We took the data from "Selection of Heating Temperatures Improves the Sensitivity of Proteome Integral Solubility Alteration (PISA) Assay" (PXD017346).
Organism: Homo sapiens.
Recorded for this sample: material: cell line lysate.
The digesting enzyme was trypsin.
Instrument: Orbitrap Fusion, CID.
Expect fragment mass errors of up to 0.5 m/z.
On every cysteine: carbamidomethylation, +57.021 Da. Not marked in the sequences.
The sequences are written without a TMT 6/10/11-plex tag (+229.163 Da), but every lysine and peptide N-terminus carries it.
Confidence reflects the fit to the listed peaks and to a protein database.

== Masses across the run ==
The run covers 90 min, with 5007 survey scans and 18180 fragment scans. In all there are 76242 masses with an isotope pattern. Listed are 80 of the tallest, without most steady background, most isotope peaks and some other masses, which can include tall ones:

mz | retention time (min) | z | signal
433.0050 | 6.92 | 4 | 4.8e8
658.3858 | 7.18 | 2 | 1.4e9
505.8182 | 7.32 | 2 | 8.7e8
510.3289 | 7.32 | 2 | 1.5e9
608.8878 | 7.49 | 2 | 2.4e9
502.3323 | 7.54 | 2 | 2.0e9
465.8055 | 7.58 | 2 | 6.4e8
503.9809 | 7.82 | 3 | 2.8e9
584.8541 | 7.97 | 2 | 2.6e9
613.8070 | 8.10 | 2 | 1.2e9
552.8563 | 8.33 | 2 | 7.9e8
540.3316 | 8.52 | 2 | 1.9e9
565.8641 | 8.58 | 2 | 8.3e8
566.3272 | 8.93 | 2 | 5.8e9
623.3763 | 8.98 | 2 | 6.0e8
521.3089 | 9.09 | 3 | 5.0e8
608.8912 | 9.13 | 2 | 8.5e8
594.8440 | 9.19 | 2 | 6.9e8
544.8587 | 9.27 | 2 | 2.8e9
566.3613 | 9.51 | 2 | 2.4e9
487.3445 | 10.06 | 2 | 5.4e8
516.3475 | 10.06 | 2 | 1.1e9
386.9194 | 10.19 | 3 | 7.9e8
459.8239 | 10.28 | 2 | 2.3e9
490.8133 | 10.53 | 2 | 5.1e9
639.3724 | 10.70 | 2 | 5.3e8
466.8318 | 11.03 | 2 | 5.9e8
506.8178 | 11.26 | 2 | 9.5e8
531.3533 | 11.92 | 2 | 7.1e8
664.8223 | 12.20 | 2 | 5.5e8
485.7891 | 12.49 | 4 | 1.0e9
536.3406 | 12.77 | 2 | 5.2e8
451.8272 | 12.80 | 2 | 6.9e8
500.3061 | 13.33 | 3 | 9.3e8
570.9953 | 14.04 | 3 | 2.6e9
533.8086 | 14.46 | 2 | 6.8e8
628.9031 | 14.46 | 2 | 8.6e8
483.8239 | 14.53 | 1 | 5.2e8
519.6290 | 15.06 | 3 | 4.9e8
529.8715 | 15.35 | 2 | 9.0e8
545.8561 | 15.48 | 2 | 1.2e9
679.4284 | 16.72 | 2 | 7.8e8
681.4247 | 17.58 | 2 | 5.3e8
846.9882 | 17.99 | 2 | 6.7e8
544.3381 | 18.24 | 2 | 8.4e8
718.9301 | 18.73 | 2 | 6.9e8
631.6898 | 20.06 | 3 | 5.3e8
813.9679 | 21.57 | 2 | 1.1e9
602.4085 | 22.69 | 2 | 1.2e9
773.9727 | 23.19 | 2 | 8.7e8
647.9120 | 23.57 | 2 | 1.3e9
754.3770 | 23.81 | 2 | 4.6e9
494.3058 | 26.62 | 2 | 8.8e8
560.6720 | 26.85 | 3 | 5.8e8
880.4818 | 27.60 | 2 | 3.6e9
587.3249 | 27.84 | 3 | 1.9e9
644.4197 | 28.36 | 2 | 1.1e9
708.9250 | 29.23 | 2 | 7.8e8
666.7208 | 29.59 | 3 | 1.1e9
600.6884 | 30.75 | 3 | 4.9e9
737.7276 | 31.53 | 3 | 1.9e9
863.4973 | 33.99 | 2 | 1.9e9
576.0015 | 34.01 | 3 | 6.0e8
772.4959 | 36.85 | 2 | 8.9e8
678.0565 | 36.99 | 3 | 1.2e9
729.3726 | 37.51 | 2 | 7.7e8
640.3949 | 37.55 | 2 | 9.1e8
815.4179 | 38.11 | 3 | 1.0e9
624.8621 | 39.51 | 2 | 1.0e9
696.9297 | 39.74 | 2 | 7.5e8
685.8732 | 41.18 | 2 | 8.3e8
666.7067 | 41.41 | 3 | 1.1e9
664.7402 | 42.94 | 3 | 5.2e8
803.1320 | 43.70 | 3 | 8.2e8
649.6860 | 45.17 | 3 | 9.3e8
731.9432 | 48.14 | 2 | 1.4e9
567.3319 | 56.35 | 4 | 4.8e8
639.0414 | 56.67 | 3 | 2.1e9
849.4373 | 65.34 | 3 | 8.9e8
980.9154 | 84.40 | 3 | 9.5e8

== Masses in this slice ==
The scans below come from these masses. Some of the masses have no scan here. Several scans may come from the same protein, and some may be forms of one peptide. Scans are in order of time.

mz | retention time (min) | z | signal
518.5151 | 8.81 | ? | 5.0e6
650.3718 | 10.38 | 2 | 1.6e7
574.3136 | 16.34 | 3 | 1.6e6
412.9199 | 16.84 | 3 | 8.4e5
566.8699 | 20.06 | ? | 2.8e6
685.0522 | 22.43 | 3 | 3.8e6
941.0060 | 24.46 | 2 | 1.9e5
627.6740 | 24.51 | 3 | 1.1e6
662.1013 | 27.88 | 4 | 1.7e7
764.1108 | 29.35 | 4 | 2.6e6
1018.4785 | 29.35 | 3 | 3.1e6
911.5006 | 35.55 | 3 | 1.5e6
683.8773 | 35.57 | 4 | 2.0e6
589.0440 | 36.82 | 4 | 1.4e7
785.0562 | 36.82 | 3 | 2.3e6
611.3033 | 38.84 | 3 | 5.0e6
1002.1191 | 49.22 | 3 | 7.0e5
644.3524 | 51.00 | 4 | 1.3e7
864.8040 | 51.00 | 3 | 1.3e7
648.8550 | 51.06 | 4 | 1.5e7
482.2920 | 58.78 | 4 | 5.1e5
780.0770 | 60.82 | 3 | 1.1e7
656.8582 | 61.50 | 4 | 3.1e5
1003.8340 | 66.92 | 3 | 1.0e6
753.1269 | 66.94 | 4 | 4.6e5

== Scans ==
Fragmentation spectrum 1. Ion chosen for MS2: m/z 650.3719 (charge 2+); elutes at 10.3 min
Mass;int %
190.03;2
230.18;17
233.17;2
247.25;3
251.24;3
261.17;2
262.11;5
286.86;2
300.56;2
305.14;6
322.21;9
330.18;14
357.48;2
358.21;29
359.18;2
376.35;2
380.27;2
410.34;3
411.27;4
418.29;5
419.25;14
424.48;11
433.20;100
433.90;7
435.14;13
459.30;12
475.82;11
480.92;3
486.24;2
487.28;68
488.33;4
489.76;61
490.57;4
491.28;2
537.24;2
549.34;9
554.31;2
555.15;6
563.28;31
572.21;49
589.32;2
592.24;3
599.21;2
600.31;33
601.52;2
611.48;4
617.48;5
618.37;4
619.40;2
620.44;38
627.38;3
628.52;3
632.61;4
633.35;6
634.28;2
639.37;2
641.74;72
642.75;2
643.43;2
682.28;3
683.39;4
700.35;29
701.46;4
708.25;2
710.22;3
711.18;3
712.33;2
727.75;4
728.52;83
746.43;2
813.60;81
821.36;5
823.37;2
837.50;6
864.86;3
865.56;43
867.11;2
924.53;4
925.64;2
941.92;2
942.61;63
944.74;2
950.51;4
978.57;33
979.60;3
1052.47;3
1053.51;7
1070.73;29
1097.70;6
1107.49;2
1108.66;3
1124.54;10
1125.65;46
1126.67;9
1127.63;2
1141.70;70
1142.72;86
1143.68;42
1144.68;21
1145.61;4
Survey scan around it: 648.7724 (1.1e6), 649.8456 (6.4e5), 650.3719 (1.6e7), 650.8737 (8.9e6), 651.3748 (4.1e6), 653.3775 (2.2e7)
Matched peaks:
mz,ion
322.21,y2 +FR
435.14,y3 +L
572.21,y4 +H
700.35,y5 +Q
813.60,y6 +I
942.61,y7 +E
358.21,b1 +Q
487.28,b2 +E
600.31,b3 +I
728.52,b4 +Q
865.56,b5 +H
433.20,b5++
978.57,b6 +L
489.76,b6++
1125.65,b7 +F
563.28,b7++
305.14,y2-NH3
418.29,y3-NH3
683.39,y5-NH3
924.53,y7-H2O
1107.49,b7-H2O
1108.66,b7-NH3
330.18,a1
459.30,a2
837.50,a5
641.74,parent-H2O++
359.18,b1 M+1
488.33,b2 M+1
701.46,y5 M+1
979.60,b6 M+1
1126.67,b7 M+1
Best hit: QEIQHLFR
ID confidence: 99%
Source protein: Dolichyl-diphosphooligosaccharide--protein glycosyltransferase subunit 2 (RPN2, P04844)

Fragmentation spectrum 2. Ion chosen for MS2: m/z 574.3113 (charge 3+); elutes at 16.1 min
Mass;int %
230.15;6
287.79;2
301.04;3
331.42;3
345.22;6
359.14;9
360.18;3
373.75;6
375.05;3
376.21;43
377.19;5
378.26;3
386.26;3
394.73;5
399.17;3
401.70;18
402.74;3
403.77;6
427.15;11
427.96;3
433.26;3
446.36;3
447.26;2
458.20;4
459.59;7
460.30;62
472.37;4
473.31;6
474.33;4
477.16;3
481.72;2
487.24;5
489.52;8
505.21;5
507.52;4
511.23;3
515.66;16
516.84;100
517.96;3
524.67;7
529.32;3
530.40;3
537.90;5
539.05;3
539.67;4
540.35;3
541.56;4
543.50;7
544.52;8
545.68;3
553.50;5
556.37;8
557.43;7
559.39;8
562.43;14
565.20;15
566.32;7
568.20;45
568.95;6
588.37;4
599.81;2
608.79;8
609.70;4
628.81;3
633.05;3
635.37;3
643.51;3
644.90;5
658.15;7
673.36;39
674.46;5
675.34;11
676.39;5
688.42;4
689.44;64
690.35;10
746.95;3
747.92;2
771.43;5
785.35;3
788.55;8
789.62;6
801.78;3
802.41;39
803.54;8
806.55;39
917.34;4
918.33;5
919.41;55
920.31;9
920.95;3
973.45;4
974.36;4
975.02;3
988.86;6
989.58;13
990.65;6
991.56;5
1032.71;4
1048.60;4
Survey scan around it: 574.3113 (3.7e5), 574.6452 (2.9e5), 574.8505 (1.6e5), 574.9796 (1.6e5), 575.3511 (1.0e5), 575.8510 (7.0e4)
Matched peaks:
mz,ion
376.21,y1 +K
505.21,y2 +E
689.44,y4 +DS[-18.0106]
802.41,y5 +L
401.70,y5++
588.37,b3 +QET
675.34,b4 +S
919.41,b6 +MI
460.30,b6++
516.84,b7++ +L
673.36,b10++ +DS[-18.0106]E
359.14,y1-NH3
565.20,b8-H2O++
568.20,parent-H2O+++
360.18,y1-NH3 M+1
377.19,y1 M+1
676.39,b4 M+1
690.35,y4 M+1
803.54,y5 M+1
920.31,b6 M+1
Best hit: QETSMILDS[-18.0106]EK
ID confidence: 60%
Next best: QETSMILD[-18.0106]SEK, 25%
Source protein: Transport and Golgi organization protein 1 homolog (MIA3, Q5JRA6)

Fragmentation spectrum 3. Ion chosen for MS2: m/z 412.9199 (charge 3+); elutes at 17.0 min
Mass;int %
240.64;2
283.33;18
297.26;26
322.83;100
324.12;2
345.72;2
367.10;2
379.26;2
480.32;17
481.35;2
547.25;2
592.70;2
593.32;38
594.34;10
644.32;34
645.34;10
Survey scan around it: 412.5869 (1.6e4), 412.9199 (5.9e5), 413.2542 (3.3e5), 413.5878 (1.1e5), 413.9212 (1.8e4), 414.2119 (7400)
Matched peaks:
mz,ion
547.25,y4
644.32,y5 +P
322.83,y5++
379.26,y6++ +L
367.10,b1 +H
480.32,b2 +L
593.32,b3 +L
297.26,b3++
345.72,b4++ +P
481.35,b2 M+1
594.34,b3 M+1
645.34,y5 M+1
Best hit: HLLPMLQR
ID confidence: 99%
Source protein: Beta-1,4-galactosyltransferase 5 (B4GALT5, O43286)

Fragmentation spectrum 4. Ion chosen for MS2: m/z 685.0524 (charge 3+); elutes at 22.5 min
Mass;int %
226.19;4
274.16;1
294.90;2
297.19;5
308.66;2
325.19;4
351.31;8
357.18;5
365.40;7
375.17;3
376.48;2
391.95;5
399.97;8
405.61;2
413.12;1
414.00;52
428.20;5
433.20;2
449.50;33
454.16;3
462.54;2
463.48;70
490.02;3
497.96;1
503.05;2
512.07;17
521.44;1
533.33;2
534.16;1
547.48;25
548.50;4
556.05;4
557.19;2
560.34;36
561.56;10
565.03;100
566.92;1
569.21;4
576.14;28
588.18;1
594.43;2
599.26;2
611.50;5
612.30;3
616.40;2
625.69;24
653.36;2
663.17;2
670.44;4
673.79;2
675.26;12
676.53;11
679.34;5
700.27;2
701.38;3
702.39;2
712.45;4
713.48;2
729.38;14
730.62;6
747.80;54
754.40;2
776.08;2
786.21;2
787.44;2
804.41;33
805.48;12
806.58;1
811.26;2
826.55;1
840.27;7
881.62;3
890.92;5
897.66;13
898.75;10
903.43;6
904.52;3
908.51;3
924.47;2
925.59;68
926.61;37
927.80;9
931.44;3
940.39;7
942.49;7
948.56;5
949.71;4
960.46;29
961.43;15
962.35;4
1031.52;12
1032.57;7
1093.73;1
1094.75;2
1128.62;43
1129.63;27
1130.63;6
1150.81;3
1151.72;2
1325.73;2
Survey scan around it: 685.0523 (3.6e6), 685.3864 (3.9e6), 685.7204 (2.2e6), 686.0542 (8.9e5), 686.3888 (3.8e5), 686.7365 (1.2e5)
Matched peaks:
mz,ion
375.17,y3 +TVR
560.34,y5 +GQ
675.26,y6 +D
804.41,y7 +E
903.43,y8 +V
960.46,y9 +G
1031.52,y10 +A
1128.62,y11 +P
565.03,y11++
616.40,b3 +RVM
308.66,b3++
729.38,b4 +I
826.55,b5 +P
414.00,b5++
925.59,b6 +V
463.48,b6++
512.07,b7++ +P
547.48,b8++ +A
1150.81,b9 +G
576.14,b9++
625.69,b10++ +V
747.80,b12++ +ED
357.18,y3-H2O
942.49,y9-H2O
712.45,b4-NH3
897.66,a6
713.48,b4-NH3 M+1
805.48,y7 M+1
904.52,y8 M+1
926.61,b6 M+1
961.43,y9 M+1
1032.57,y10 M+1
1129.63,y11 M+1
1151.72,b9 M+1
Best hit: RVMIPVPAGVEDGQTVR
ID confidence: 99%
Source protein: DnaJ homolog subfamily A member 3, mitochondrial (DNAJA3, Q96EY1)

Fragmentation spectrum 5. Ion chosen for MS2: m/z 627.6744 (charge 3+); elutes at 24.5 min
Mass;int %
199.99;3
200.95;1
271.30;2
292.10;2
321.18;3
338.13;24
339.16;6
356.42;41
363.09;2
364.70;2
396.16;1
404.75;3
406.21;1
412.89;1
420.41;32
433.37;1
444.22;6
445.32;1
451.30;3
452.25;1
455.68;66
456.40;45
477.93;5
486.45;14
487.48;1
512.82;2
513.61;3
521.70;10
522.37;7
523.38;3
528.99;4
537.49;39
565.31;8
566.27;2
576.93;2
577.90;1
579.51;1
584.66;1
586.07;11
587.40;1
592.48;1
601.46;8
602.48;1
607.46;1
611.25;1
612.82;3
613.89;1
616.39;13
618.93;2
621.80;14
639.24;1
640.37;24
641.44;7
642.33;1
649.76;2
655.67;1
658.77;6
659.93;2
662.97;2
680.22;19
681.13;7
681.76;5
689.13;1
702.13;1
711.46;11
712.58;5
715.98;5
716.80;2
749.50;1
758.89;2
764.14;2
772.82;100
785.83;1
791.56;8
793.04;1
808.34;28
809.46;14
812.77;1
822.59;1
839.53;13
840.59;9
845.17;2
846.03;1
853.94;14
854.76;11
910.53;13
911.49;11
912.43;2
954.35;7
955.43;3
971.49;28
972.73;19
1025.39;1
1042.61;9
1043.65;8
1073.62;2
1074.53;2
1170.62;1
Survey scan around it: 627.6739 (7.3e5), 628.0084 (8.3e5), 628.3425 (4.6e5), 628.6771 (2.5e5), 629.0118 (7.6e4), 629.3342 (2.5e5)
Matched peaks:
mz,ion
338.13,y2 +YR
451.30,y3 +L
565.31,y4 +N
680.22,y5 +D
808.34,y6 +Q
404.75,y6++
971.49,y7 +Y
486.45,y7++
521.70,y8++ +A
586.07,y9++ +Q
444.22,b2 +TL
640.37,b4 +PV
711.46,b5 +A
356.42,b5++
839.53,b6 +Q
420.41,b6++
910.53,b7 +A
455.68,b7++
1073.62,b8 +Y
537.49,b8++
601.46,b9++ +Q
658.77,b10++ +D
715.98,b11++ +N
772.82,b12++ +L
853.94,b13++ +Y
954.35,y7-NH3
576.93,y9-H2O++
445.32,b2 M+1
452.25,y3 M+1
566.27,y4 M+1
641.44,b4 M+1
681.13,y5 M+1
712.58,b5 M+1
809.46,y6 M+1
955.43,y7-NH3 M+1
1074.53,b8 M+1
Best hit: TLPVAQAYQDNLYR
ID confidence: 99%
Source protein: Protein TANC2 (TANC2, Q9HCD6)

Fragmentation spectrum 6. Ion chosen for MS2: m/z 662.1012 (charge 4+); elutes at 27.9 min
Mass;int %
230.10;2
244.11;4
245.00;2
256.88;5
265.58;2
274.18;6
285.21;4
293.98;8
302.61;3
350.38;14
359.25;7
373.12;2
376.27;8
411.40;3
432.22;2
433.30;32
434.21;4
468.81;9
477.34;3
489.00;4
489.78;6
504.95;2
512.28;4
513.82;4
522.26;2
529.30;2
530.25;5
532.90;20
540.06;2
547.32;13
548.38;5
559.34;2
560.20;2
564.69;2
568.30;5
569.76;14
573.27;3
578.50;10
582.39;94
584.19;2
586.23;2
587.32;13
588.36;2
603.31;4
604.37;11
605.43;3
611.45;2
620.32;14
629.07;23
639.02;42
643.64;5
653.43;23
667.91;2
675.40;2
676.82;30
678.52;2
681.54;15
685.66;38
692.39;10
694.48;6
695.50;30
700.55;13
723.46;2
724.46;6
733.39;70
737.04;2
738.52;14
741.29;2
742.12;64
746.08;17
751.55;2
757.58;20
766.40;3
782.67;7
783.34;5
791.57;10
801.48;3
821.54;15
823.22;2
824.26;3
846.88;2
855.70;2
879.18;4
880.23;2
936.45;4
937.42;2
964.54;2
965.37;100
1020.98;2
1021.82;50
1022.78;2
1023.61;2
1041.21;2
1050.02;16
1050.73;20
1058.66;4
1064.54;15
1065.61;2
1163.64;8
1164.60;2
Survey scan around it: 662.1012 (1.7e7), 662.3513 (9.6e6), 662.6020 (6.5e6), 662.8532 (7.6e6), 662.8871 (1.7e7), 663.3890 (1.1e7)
Matched peaks:
mz,ion
376.27,y1 +K
433.30,y2 +G
547.32,y3 +N
604.37,y4 +G
578.50,y9++
629.07,y10++ +T
685.66,y11++ +I
742.12,y12++ +L
791.57,y13++ +V
529.30,b3 +IEG
692.39,b4 +Y
821.54,b5 +E
936.45,b6 +D
468.81,b6++
1064.54,b7 +Q
532.90,b7++
1163.64,b8 +V
582.39,b8++
639.02,b9++ +L
695.50,b10++ +I
746.08,b11++ +T
879.18,b13++ +EH
965.37,b15++ +GD
1021.82,b16++ +L
587.32,y4-NH3
1050.02,b17++ or y17-H2O++
434.21,y2 M+1
548.38,y3 M+1
588.36,y4-NH3 M+1
605.43,y4 M+1
937.42,b6 M+1
1065.61,b7 M+1
1164.60,b8 M+1
Best hit: IEGYEDQVLITEHGDLGNGK
ID confidence: 99%
Source protein: F-actin-capping protein subunit alpha-2 (CAPZA2, P47755)

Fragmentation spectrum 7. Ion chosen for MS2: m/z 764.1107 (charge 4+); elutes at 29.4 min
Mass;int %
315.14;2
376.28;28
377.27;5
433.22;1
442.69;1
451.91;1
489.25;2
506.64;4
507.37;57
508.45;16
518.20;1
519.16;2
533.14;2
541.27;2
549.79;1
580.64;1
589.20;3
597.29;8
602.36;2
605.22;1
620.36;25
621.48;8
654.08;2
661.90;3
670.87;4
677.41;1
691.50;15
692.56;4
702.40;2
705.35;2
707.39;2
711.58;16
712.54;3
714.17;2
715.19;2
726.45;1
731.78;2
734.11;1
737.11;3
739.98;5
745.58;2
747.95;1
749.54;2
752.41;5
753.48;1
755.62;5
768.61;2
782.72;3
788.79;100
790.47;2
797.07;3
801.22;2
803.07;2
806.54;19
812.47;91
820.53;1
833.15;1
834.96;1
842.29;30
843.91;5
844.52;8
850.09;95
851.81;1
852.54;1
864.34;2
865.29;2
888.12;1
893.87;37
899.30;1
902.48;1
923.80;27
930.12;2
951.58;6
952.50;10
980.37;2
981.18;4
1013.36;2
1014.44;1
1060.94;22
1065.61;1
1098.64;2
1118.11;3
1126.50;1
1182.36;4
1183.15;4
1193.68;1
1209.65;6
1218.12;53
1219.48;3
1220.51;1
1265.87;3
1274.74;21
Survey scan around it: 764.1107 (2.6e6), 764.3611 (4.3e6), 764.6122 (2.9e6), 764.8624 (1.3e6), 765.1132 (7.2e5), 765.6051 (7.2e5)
Matched peaks:
mz,ion
376.28,y1 +K
507.37,y2 +M
620.36,y3 +L
691.50,y4 +A
788.79,y12++
661.90,b8++
711.58,b9++ +V
739.98,b10++ +G
842.29,b12++ +GF
923.80,b13++ +Y
1060.94,b16++ +GGC
489.25,y2-H2O
377.27,y1 M+1
508.45,y2 M+1
621.48,y3 M+1
692.56,y4 M+1
Best hit: YYSSEYHYVGGFYGGCNEALMK
ID confidence: 99%
Source protein: Dipeptidyl peptidase 1 (CTSC, P53634)

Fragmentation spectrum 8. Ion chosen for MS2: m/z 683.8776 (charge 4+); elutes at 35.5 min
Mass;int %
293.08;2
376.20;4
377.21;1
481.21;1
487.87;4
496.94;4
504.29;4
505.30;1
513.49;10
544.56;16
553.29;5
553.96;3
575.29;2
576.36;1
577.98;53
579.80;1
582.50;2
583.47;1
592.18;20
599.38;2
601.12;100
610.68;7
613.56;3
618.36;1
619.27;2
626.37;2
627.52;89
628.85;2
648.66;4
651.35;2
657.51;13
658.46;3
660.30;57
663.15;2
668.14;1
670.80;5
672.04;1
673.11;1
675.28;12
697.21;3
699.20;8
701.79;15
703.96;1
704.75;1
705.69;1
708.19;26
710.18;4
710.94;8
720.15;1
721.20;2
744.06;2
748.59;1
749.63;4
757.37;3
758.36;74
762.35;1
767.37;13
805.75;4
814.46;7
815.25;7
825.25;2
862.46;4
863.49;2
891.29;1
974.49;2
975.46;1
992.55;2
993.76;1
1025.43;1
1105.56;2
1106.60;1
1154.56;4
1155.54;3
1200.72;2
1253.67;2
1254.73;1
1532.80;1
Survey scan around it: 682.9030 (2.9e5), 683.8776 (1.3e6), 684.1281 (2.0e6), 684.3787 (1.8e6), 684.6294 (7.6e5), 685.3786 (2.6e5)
Matched peaks:
mz,ion
376.20,y1 +K
504.29,y2 +Q
619.27,y3 +D
601.12,y9++
657.51,y10++ +I
708.19,y11++ +T
757.37,y12++ +V
814.46,y13++ +N
599.38,b4
660.30,b10++
767.37,b12++ +TI
758.36,b12-H2O++
699.20,y11-H2O++ or y11-NH3++
701.79,b11-H2O++ or b11-NH3++
377.21,y1 M+1
505.30,y2 M+1
Best hit: AQGLYETINVTIPPGTQTDQK
ID confidence: 99%
Source protein: DnaJ homolog subfamily A member 3, mitochondrial (DNAJA3, Q96EY1)

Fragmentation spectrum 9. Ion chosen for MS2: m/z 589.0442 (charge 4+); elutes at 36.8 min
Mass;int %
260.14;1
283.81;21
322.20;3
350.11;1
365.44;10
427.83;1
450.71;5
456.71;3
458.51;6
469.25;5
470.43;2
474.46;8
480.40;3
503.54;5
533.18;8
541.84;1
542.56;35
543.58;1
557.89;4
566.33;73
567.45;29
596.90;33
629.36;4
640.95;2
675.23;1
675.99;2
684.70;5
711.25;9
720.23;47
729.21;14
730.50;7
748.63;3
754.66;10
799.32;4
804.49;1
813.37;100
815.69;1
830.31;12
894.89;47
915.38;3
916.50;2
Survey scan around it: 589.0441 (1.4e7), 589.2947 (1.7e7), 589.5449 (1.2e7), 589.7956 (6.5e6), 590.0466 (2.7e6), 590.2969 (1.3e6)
Matched peaks:
mz,ion
322.20,y2 +FR
469.25,y3 +F
566.33,y4 +P
283.81,y4++
729.21,y5 +Y
365.44,y5++
915.38,y6 +W
458.51,y6++
754.66,y11++
503.54,b6++
720.23,b10++
813.37,b11++ +W
542.56,b11+++
894.89,b12++ +Y
596.90,b12+++
474.46,b10-H2O+++
470.43,y3 M+1
Best hit: EHVLHCQFSAWYPFFR
ID confidence: 99%
Source protein: Translation initiation factor eIF2 assembly protein (CDC123, O75794)

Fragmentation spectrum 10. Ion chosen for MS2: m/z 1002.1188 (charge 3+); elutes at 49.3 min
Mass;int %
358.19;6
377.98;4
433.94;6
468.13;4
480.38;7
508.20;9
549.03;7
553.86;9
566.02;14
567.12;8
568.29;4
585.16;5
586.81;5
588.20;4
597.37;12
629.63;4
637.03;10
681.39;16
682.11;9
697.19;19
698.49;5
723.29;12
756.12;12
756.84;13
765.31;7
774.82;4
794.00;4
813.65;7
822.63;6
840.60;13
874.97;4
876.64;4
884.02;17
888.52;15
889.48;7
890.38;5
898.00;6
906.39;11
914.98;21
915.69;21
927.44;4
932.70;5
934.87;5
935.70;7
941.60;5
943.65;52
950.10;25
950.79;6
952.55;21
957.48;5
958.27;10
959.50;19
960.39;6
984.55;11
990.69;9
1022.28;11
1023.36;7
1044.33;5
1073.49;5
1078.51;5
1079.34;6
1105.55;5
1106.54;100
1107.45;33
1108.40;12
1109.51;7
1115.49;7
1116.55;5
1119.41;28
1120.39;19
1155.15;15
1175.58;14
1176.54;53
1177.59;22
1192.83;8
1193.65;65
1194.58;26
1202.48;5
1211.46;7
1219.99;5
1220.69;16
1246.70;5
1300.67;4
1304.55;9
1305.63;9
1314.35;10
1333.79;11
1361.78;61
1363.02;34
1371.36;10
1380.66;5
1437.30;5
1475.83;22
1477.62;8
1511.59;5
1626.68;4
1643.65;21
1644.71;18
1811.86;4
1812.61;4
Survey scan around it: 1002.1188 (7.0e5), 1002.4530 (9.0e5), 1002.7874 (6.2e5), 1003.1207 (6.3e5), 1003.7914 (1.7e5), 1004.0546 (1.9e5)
Matched peaks:
mz,ion
566.02,y5
697.19,y6 +M
1022.28,y9 +PPM
1119.41,y10 +P
1176.54,y11 +G
1304.55,y12 +Q
1475.83,y14 +GN
1643.65,y16 +PA
1811.86,y18 +PA
358.19,b2 +GA
888.52,b7
959.50,b8 +A
1106.54,b9 +F
553.86,b9++
1193.65,b10 +S
597.37,b10++
1361.78,b12 +PA
681.39,b12++
794.00,b15++ +PAG
914.98,b17++ +NQ
943.65,b18++ +G
1314.35,b25++
1371.36,b26++ +N
698.49,b5-H2O
1175.58,b10-H2O
1333.79,a12
889.48,b7 M+1
960.39,b8 M+1
1023.36,y9 M+1
1107.45,b9 M+1
1120.39,y10 M+1
1177.59,y11 M+1
1194.58,b10 M+1
1644.71,y16 M+1
Best hit: GAINMGDAFSPAPAGNQGPPPMMGMNMN
ID confidence: 99%
Source protein: Paraspeckle component 1 (PSPC1, Q8WXF1)

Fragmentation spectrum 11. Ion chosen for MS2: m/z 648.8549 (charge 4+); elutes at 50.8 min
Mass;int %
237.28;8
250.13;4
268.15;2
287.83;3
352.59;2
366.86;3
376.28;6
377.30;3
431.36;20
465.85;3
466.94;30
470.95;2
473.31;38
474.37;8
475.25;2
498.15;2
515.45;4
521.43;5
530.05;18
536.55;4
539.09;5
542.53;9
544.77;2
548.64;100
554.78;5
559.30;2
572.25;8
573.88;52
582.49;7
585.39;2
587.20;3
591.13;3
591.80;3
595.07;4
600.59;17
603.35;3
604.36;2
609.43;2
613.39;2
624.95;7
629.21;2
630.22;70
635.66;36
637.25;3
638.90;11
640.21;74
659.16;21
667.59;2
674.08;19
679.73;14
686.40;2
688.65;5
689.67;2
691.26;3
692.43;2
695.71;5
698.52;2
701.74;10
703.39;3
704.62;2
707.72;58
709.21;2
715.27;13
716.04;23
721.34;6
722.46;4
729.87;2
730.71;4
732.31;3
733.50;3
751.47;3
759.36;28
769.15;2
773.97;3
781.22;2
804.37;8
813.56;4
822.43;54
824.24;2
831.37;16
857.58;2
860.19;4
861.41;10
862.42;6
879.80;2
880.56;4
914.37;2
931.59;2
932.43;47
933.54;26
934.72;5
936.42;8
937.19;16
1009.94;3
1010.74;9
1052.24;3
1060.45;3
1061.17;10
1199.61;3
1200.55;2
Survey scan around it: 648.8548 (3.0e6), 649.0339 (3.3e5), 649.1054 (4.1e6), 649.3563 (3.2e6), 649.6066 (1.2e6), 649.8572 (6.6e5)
Matched peaks:
mz,ion
376.28,y1 +K
473.31,y2 +P
721.34,y4 +FT
638.90,y9++
831.37,y13++
603.35,b3 +FPE
732.31,b4 +E
861.41,b5 +E
431.36,b5++
932.43,b6 +A
466.94,b6++
609.43,b9++ +PST
659.16,b10++ +V
715.27,b11++ +L
759.36,b12++ +S
703.39,y4-H2O
600.59,b9-H2O++
679.73,y10-H2O++ or y10-NH3++
722.46,y4 M+1
862.42,b5 M+1
933.54,b6 M+1
Best hit: FPEEEAPSTVLSQNLFTPK
ID confidence: 99%
Source protein: Dolichyl-diphosphooligosaccharide--protein glycosyltransferase subunit 2 (RPN2, P04844)

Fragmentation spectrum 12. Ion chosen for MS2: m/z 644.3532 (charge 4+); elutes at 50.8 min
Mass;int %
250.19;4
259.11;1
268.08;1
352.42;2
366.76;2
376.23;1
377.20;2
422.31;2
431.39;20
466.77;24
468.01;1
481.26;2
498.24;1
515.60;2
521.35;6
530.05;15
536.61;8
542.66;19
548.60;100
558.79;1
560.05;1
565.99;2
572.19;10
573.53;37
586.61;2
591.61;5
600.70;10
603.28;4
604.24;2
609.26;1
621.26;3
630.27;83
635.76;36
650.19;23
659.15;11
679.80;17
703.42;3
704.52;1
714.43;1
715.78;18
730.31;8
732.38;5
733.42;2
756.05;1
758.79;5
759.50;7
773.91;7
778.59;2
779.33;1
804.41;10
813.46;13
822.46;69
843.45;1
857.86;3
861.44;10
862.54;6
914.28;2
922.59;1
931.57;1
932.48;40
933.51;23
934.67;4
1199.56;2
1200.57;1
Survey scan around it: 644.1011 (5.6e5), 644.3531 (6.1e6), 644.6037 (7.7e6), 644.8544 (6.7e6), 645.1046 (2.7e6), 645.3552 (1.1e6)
Against scan 11, the neutral mass is about 18.01 Da lighter. The peaks in common include scan 11's b3, b4, b5, b5++, b6, b6++ and b10++. Shifted by that mass, divided by the ion's charge: scan 11's y4 to 703.42, y9++ to 630.27, y13++ to 822.46.
Matched peaks:
mz,ion
703.42,y4
530.05,y7++ +QNL
573.53,y8++ +S
630.27,y9++ +L
679.80,y10++ +V
730.31,y11++ +T
773.91,y12++ +S
822.46,y13++ +P
857.86,y14++ +A
377.20,b1 +F
603.28,b3 +PE
732.38,b4 +E
366.76,b4++
861.44,b5 +E
431.39,b5++
932.48,b6 +A
466.77,b6++
659.15,b10++
715.78,b11++ +L
758.79,b12++ +S
600.70,b9-H2O++ or b9-NH3++
813.46,y13-NH3++ or y13-H2O++
604.24,b3 M+1
704.52,y4 M+1
733.42,b4 M+1
862.54,b5 M+1
933.51,b6 M+1
Best hit: FPEEEAPSTVLSQNLFT[-18.0106]PK
ID confidence: 70%
Next best: FPEEEAPSTVLS[-18.0106]QNLFTPK, 10%
Source protein: Dolichyl-diphosphooligosaccharide--protein glycosyltransferase subunit 2 (RPN2, P04844), if the peptide is right

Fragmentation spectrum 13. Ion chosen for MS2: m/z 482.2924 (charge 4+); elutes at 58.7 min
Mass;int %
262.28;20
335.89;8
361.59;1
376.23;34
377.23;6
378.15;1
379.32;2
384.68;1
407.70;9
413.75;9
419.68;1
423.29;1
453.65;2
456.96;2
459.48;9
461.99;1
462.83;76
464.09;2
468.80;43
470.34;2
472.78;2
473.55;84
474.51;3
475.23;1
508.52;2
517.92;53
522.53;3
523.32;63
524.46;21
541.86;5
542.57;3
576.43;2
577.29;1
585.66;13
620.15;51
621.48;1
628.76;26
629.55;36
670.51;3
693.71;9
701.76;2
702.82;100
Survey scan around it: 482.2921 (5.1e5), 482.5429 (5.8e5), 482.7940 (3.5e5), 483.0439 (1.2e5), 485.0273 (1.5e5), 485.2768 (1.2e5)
Matched peaks:
mz,ion
376.23,y1 +K
523.32,y2 +F
262.28,y2++
670.51,y3 +F
335.89,y3++
379.32,y4++ +S
541.86,b7++
585.66,b8++ +S
628.76,b9++ +S
702.82,b10++ +F
470.34,y6-H2O++
576.43,b8-H2O++
377.23,y1 M+1
524.46,y2 M+1
Best hit: REDLLIISSFFK
ID confidence: 90%
Source protein: Transport and Golgi organization protein 1 homolog (MIA3, Q5JRA6)

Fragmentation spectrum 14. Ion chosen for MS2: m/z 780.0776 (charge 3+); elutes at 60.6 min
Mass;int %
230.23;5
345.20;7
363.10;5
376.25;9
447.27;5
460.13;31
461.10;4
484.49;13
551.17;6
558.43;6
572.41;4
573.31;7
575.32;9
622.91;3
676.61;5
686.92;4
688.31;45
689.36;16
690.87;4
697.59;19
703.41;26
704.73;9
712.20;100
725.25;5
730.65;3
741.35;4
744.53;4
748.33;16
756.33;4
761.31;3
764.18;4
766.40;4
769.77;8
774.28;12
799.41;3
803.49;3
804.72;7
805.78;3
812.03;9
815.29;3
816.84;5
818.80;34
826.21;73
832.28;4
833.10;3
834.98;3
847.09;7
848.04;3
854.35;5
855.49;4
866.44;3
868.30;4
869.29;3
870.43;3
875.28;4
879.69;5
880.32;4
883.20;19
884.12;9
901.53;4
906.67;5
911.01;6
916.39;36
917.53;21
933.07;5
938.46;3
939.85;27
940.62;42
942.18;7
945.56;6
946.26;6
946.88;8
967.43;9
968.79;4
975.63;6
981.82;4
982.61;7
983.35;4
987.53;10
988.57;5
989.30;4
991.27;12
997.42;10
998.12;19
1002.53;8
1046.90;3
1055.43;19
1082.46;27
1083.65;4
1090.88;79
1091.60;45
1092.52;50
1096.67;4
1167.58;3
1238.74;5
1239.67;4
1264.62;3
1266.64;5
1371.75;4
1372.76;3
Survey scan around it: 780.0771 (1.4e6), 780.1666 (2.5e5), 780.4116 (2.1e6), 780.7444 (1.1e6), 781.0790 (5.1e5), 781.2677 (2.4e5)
Matched peaks: no ion series assigned
Best hit: unknown

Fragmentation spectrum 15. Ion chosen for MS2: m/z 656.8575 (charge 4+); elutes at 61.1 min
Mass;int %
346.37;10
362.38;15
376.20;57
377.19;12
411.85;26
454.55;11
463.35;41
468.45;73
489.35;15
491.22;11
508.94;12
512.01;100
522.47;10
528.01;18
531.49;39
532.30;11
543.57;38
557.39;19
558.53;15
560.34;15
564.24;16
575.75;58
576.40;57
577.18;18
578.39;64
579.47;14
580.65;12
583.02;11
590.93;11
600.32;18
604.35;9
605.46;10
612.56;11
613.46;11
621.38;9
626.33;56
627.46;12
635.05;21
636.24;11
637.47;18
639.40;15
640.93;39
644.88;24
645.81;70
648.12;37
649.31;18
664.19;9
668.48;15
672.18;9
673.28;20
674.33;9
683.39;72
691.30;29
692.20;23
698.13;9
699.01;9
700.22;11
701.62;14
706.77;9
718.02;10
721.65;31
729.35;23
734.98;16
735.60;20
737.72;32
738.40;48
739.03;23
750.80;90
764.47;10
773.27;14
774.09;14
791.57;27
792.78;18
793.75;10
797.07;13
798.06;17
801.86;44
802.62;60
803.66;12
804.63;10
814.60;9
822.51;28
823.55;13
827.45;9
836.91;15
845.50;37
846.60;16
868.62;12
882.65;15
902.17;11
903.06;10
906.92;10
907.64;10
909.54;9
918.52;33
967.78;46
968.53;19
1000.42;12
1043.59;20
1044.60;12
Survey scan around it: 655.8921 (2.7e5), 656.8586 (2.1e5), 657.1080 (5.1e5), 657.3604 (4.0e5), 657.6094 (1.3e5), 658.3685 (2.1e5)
Matched peaks:
mz,ion
376.20,y1 +K
463.35,y2 +S
578.39,y3 +D
691.30,y4 +L
737.72,y10++
801.86,y12++ +GA
845.50,y13++ +S
902.17,y14++ +I
626.33,b4
822.51,b6 +PV
575.75,b10++
868.62,b14++
967.78,b16++ +VV
377.19,y1 M+1
579.47,y3 M+1
627.46,b4 M+1
823.55,b6 M+1
Best hit: APEVPVISGAFCYDVVLDSK
ID confidence: 99%
Source protein: Large ribosomal subunit protein mL39 (MRPL39, Q9NYK5)

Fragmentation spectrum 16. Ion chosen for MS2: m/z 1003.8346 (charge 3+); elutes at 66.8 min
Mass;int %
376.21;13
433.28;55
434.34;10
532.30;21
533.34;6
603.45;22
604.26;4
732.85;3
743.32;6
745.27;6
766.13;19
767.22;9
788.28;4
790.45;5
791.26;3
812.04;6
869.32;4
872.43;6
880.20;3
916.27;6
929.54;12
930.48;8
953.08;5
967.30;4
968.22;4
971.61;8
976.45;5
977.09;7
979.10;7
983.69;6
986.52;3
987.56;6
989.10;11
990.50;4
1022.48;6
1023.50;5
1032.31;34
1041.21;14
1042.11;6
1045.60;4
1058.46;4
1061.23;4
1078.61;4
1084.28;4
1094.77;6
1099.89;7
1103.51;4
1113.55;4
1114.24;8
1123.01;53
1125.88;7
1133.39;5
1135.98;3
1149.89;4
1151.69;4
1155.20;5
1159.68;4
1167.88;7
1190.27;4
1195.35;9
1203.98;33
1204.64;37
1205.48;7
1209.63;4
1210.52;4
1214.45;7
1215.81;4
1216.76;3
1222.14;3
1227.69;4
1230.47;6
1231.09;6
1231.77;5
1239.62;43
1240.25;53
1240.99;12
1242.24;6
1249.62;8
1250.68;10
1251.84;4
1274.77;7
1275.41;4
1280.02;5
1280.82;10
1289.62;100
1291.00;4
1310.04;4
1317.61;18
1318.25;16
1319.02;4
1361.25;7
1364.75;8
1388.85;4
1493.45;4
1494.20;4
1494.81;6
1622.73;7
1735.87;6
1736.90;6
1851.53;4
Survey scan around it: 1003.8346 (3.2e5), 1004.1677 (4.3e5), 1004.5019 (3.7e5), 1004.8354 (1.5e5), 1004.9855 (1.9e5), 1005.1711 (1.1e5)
Matched peaks:
mz,ion
376.21,y1 +K
433.28,y2 +G
532.30,y3 +V
603.45,y4 +A
929.54,y6 +YY
1058.46,y7 +E
1159.68,y8 +T
987.56,b7
1249.62,b9 +DF
1364.75,b10 +D
1622.73,b12 +EE
812.04,b12++
1735.87,b13 +L
976.45,b15++ +DT
1041.21,b16++ +E
1123.01,b17++ +Y
1203.98,b18++ +Y
1239.62,b19++ +A
1317.61,b21++ +VG
1032.31,b16-H2O++
1195.35,b18-H2O++
434.34,y2 M+1
533.34,y3 M+1
604.26,y4 M+1
930.48,y6 M+1
1736.90,b13 M+1
Best hit: LVTSLEDDFDEELDTEYYAVGK
ID confidence: 99%
Source protein: Transport and Golgi organization protein 1 homolog (MIA3, Q5JRA6)

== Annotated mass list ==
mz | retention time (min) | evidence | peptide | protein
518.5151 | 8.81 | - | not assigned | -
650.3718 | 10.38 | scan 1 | QEIQHLFR | RPN2
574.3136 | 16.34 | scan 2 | QETSMILDS[-18.0106]EK (site uncertain) | MIA3
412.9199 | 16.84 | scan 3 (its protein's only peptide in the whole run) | HLLPMLQR | B4GALT5 (rests on one peptide)
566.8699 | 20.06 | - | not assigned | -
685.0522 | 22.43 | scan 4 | RVMIPVPAGVEDGQTVR | DNAJA3
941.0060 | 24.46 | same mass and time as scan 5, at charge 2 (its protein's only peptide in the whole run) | TLPVAQAYQDNLYR | TANC2 (rests on one peptide)
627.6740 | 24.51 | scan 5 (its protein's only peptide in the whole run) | TLPVAQAYQDNLYR | TANC2 (rests on one peptide)
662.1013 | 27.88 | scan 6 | IEGYEDQVLITEHGDLGNGK | CAPZA2
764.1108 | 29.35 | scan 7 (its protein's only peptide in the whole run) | YYSSEYHYVGGFYGGCNEALMK | CTSC (rests on one peptide)
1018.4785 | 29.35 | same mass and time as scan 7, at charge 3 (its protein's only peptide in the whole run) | YYSSEYHYVGGFYGGCNEALMK | CTSC (rests on one peptide)
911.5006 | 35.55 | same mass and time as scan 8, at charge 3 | AQGLYETINVTIPPGTQTDQK | DNAJA3
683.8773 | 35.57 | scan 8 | AQGLYETINVTIPPGTQTDQK | DNAJA3
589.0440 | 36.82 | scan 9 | EHVLHCQFSAWYPFFR | CDC123
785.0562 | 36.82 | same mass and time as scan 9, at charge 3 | EHVLHCQFSAWYPFFR | CDC123
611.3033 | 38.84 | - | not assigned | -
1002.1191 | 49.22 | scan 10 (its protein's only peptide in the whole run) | GAINMGDAFSPAPAGNQGPPPMMGMNMN | PSPC1 (rests on one peptide)
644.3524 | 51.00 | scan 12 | FPEEEAPSTVLSQNLFT[-18.0106]PK (uncertain) | RPN2, if the peptide is right
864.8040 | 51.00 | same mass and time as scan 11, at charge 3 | FPEEEAPSTVLSQNLFTPK | RPN2
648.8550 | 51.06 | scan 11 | FPEEEAPSTVLSQNLFTPK | RPN2
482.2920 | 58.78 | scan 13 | REDLLIISSFFK | MIA3
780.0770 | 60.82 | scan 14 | not assigned | -
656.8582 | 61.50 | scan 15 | APEVPVISGAFCYDVVLDSK | MRPL39
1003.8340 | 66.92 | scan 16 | LVTSLEDDFDEELDTEYYAVGK | MIA3
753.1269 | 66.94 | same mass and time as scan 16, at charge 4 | LVTSLEDDFDEELDTEYYAVGK | MIA3

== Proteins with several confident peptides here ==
- Scans 1 and 11: 2 peptides of Dolichyl-diphosphooligosaccharide--protein glycosyltransferase subunit 2 (RPN2, P04844). These scans cover residues 505-531 of its 631 residues. Scan 12 may belong here too.
- Scans 2, 13 and 16: 3 peptides of Transport and Golgi organization protein 1 homolog (MIA3, Q5JRA6). These scans cover residues 295-316, 780-790 and 920-931 of its 1907 residues.
- Scans 4 and 8: 2 peptides of DnaJ homolog subfamily A member 3, mitochondrial (DNAJA3, Q96EY1). These scans cover residues 303-319 and 365-385 of its 480 residues.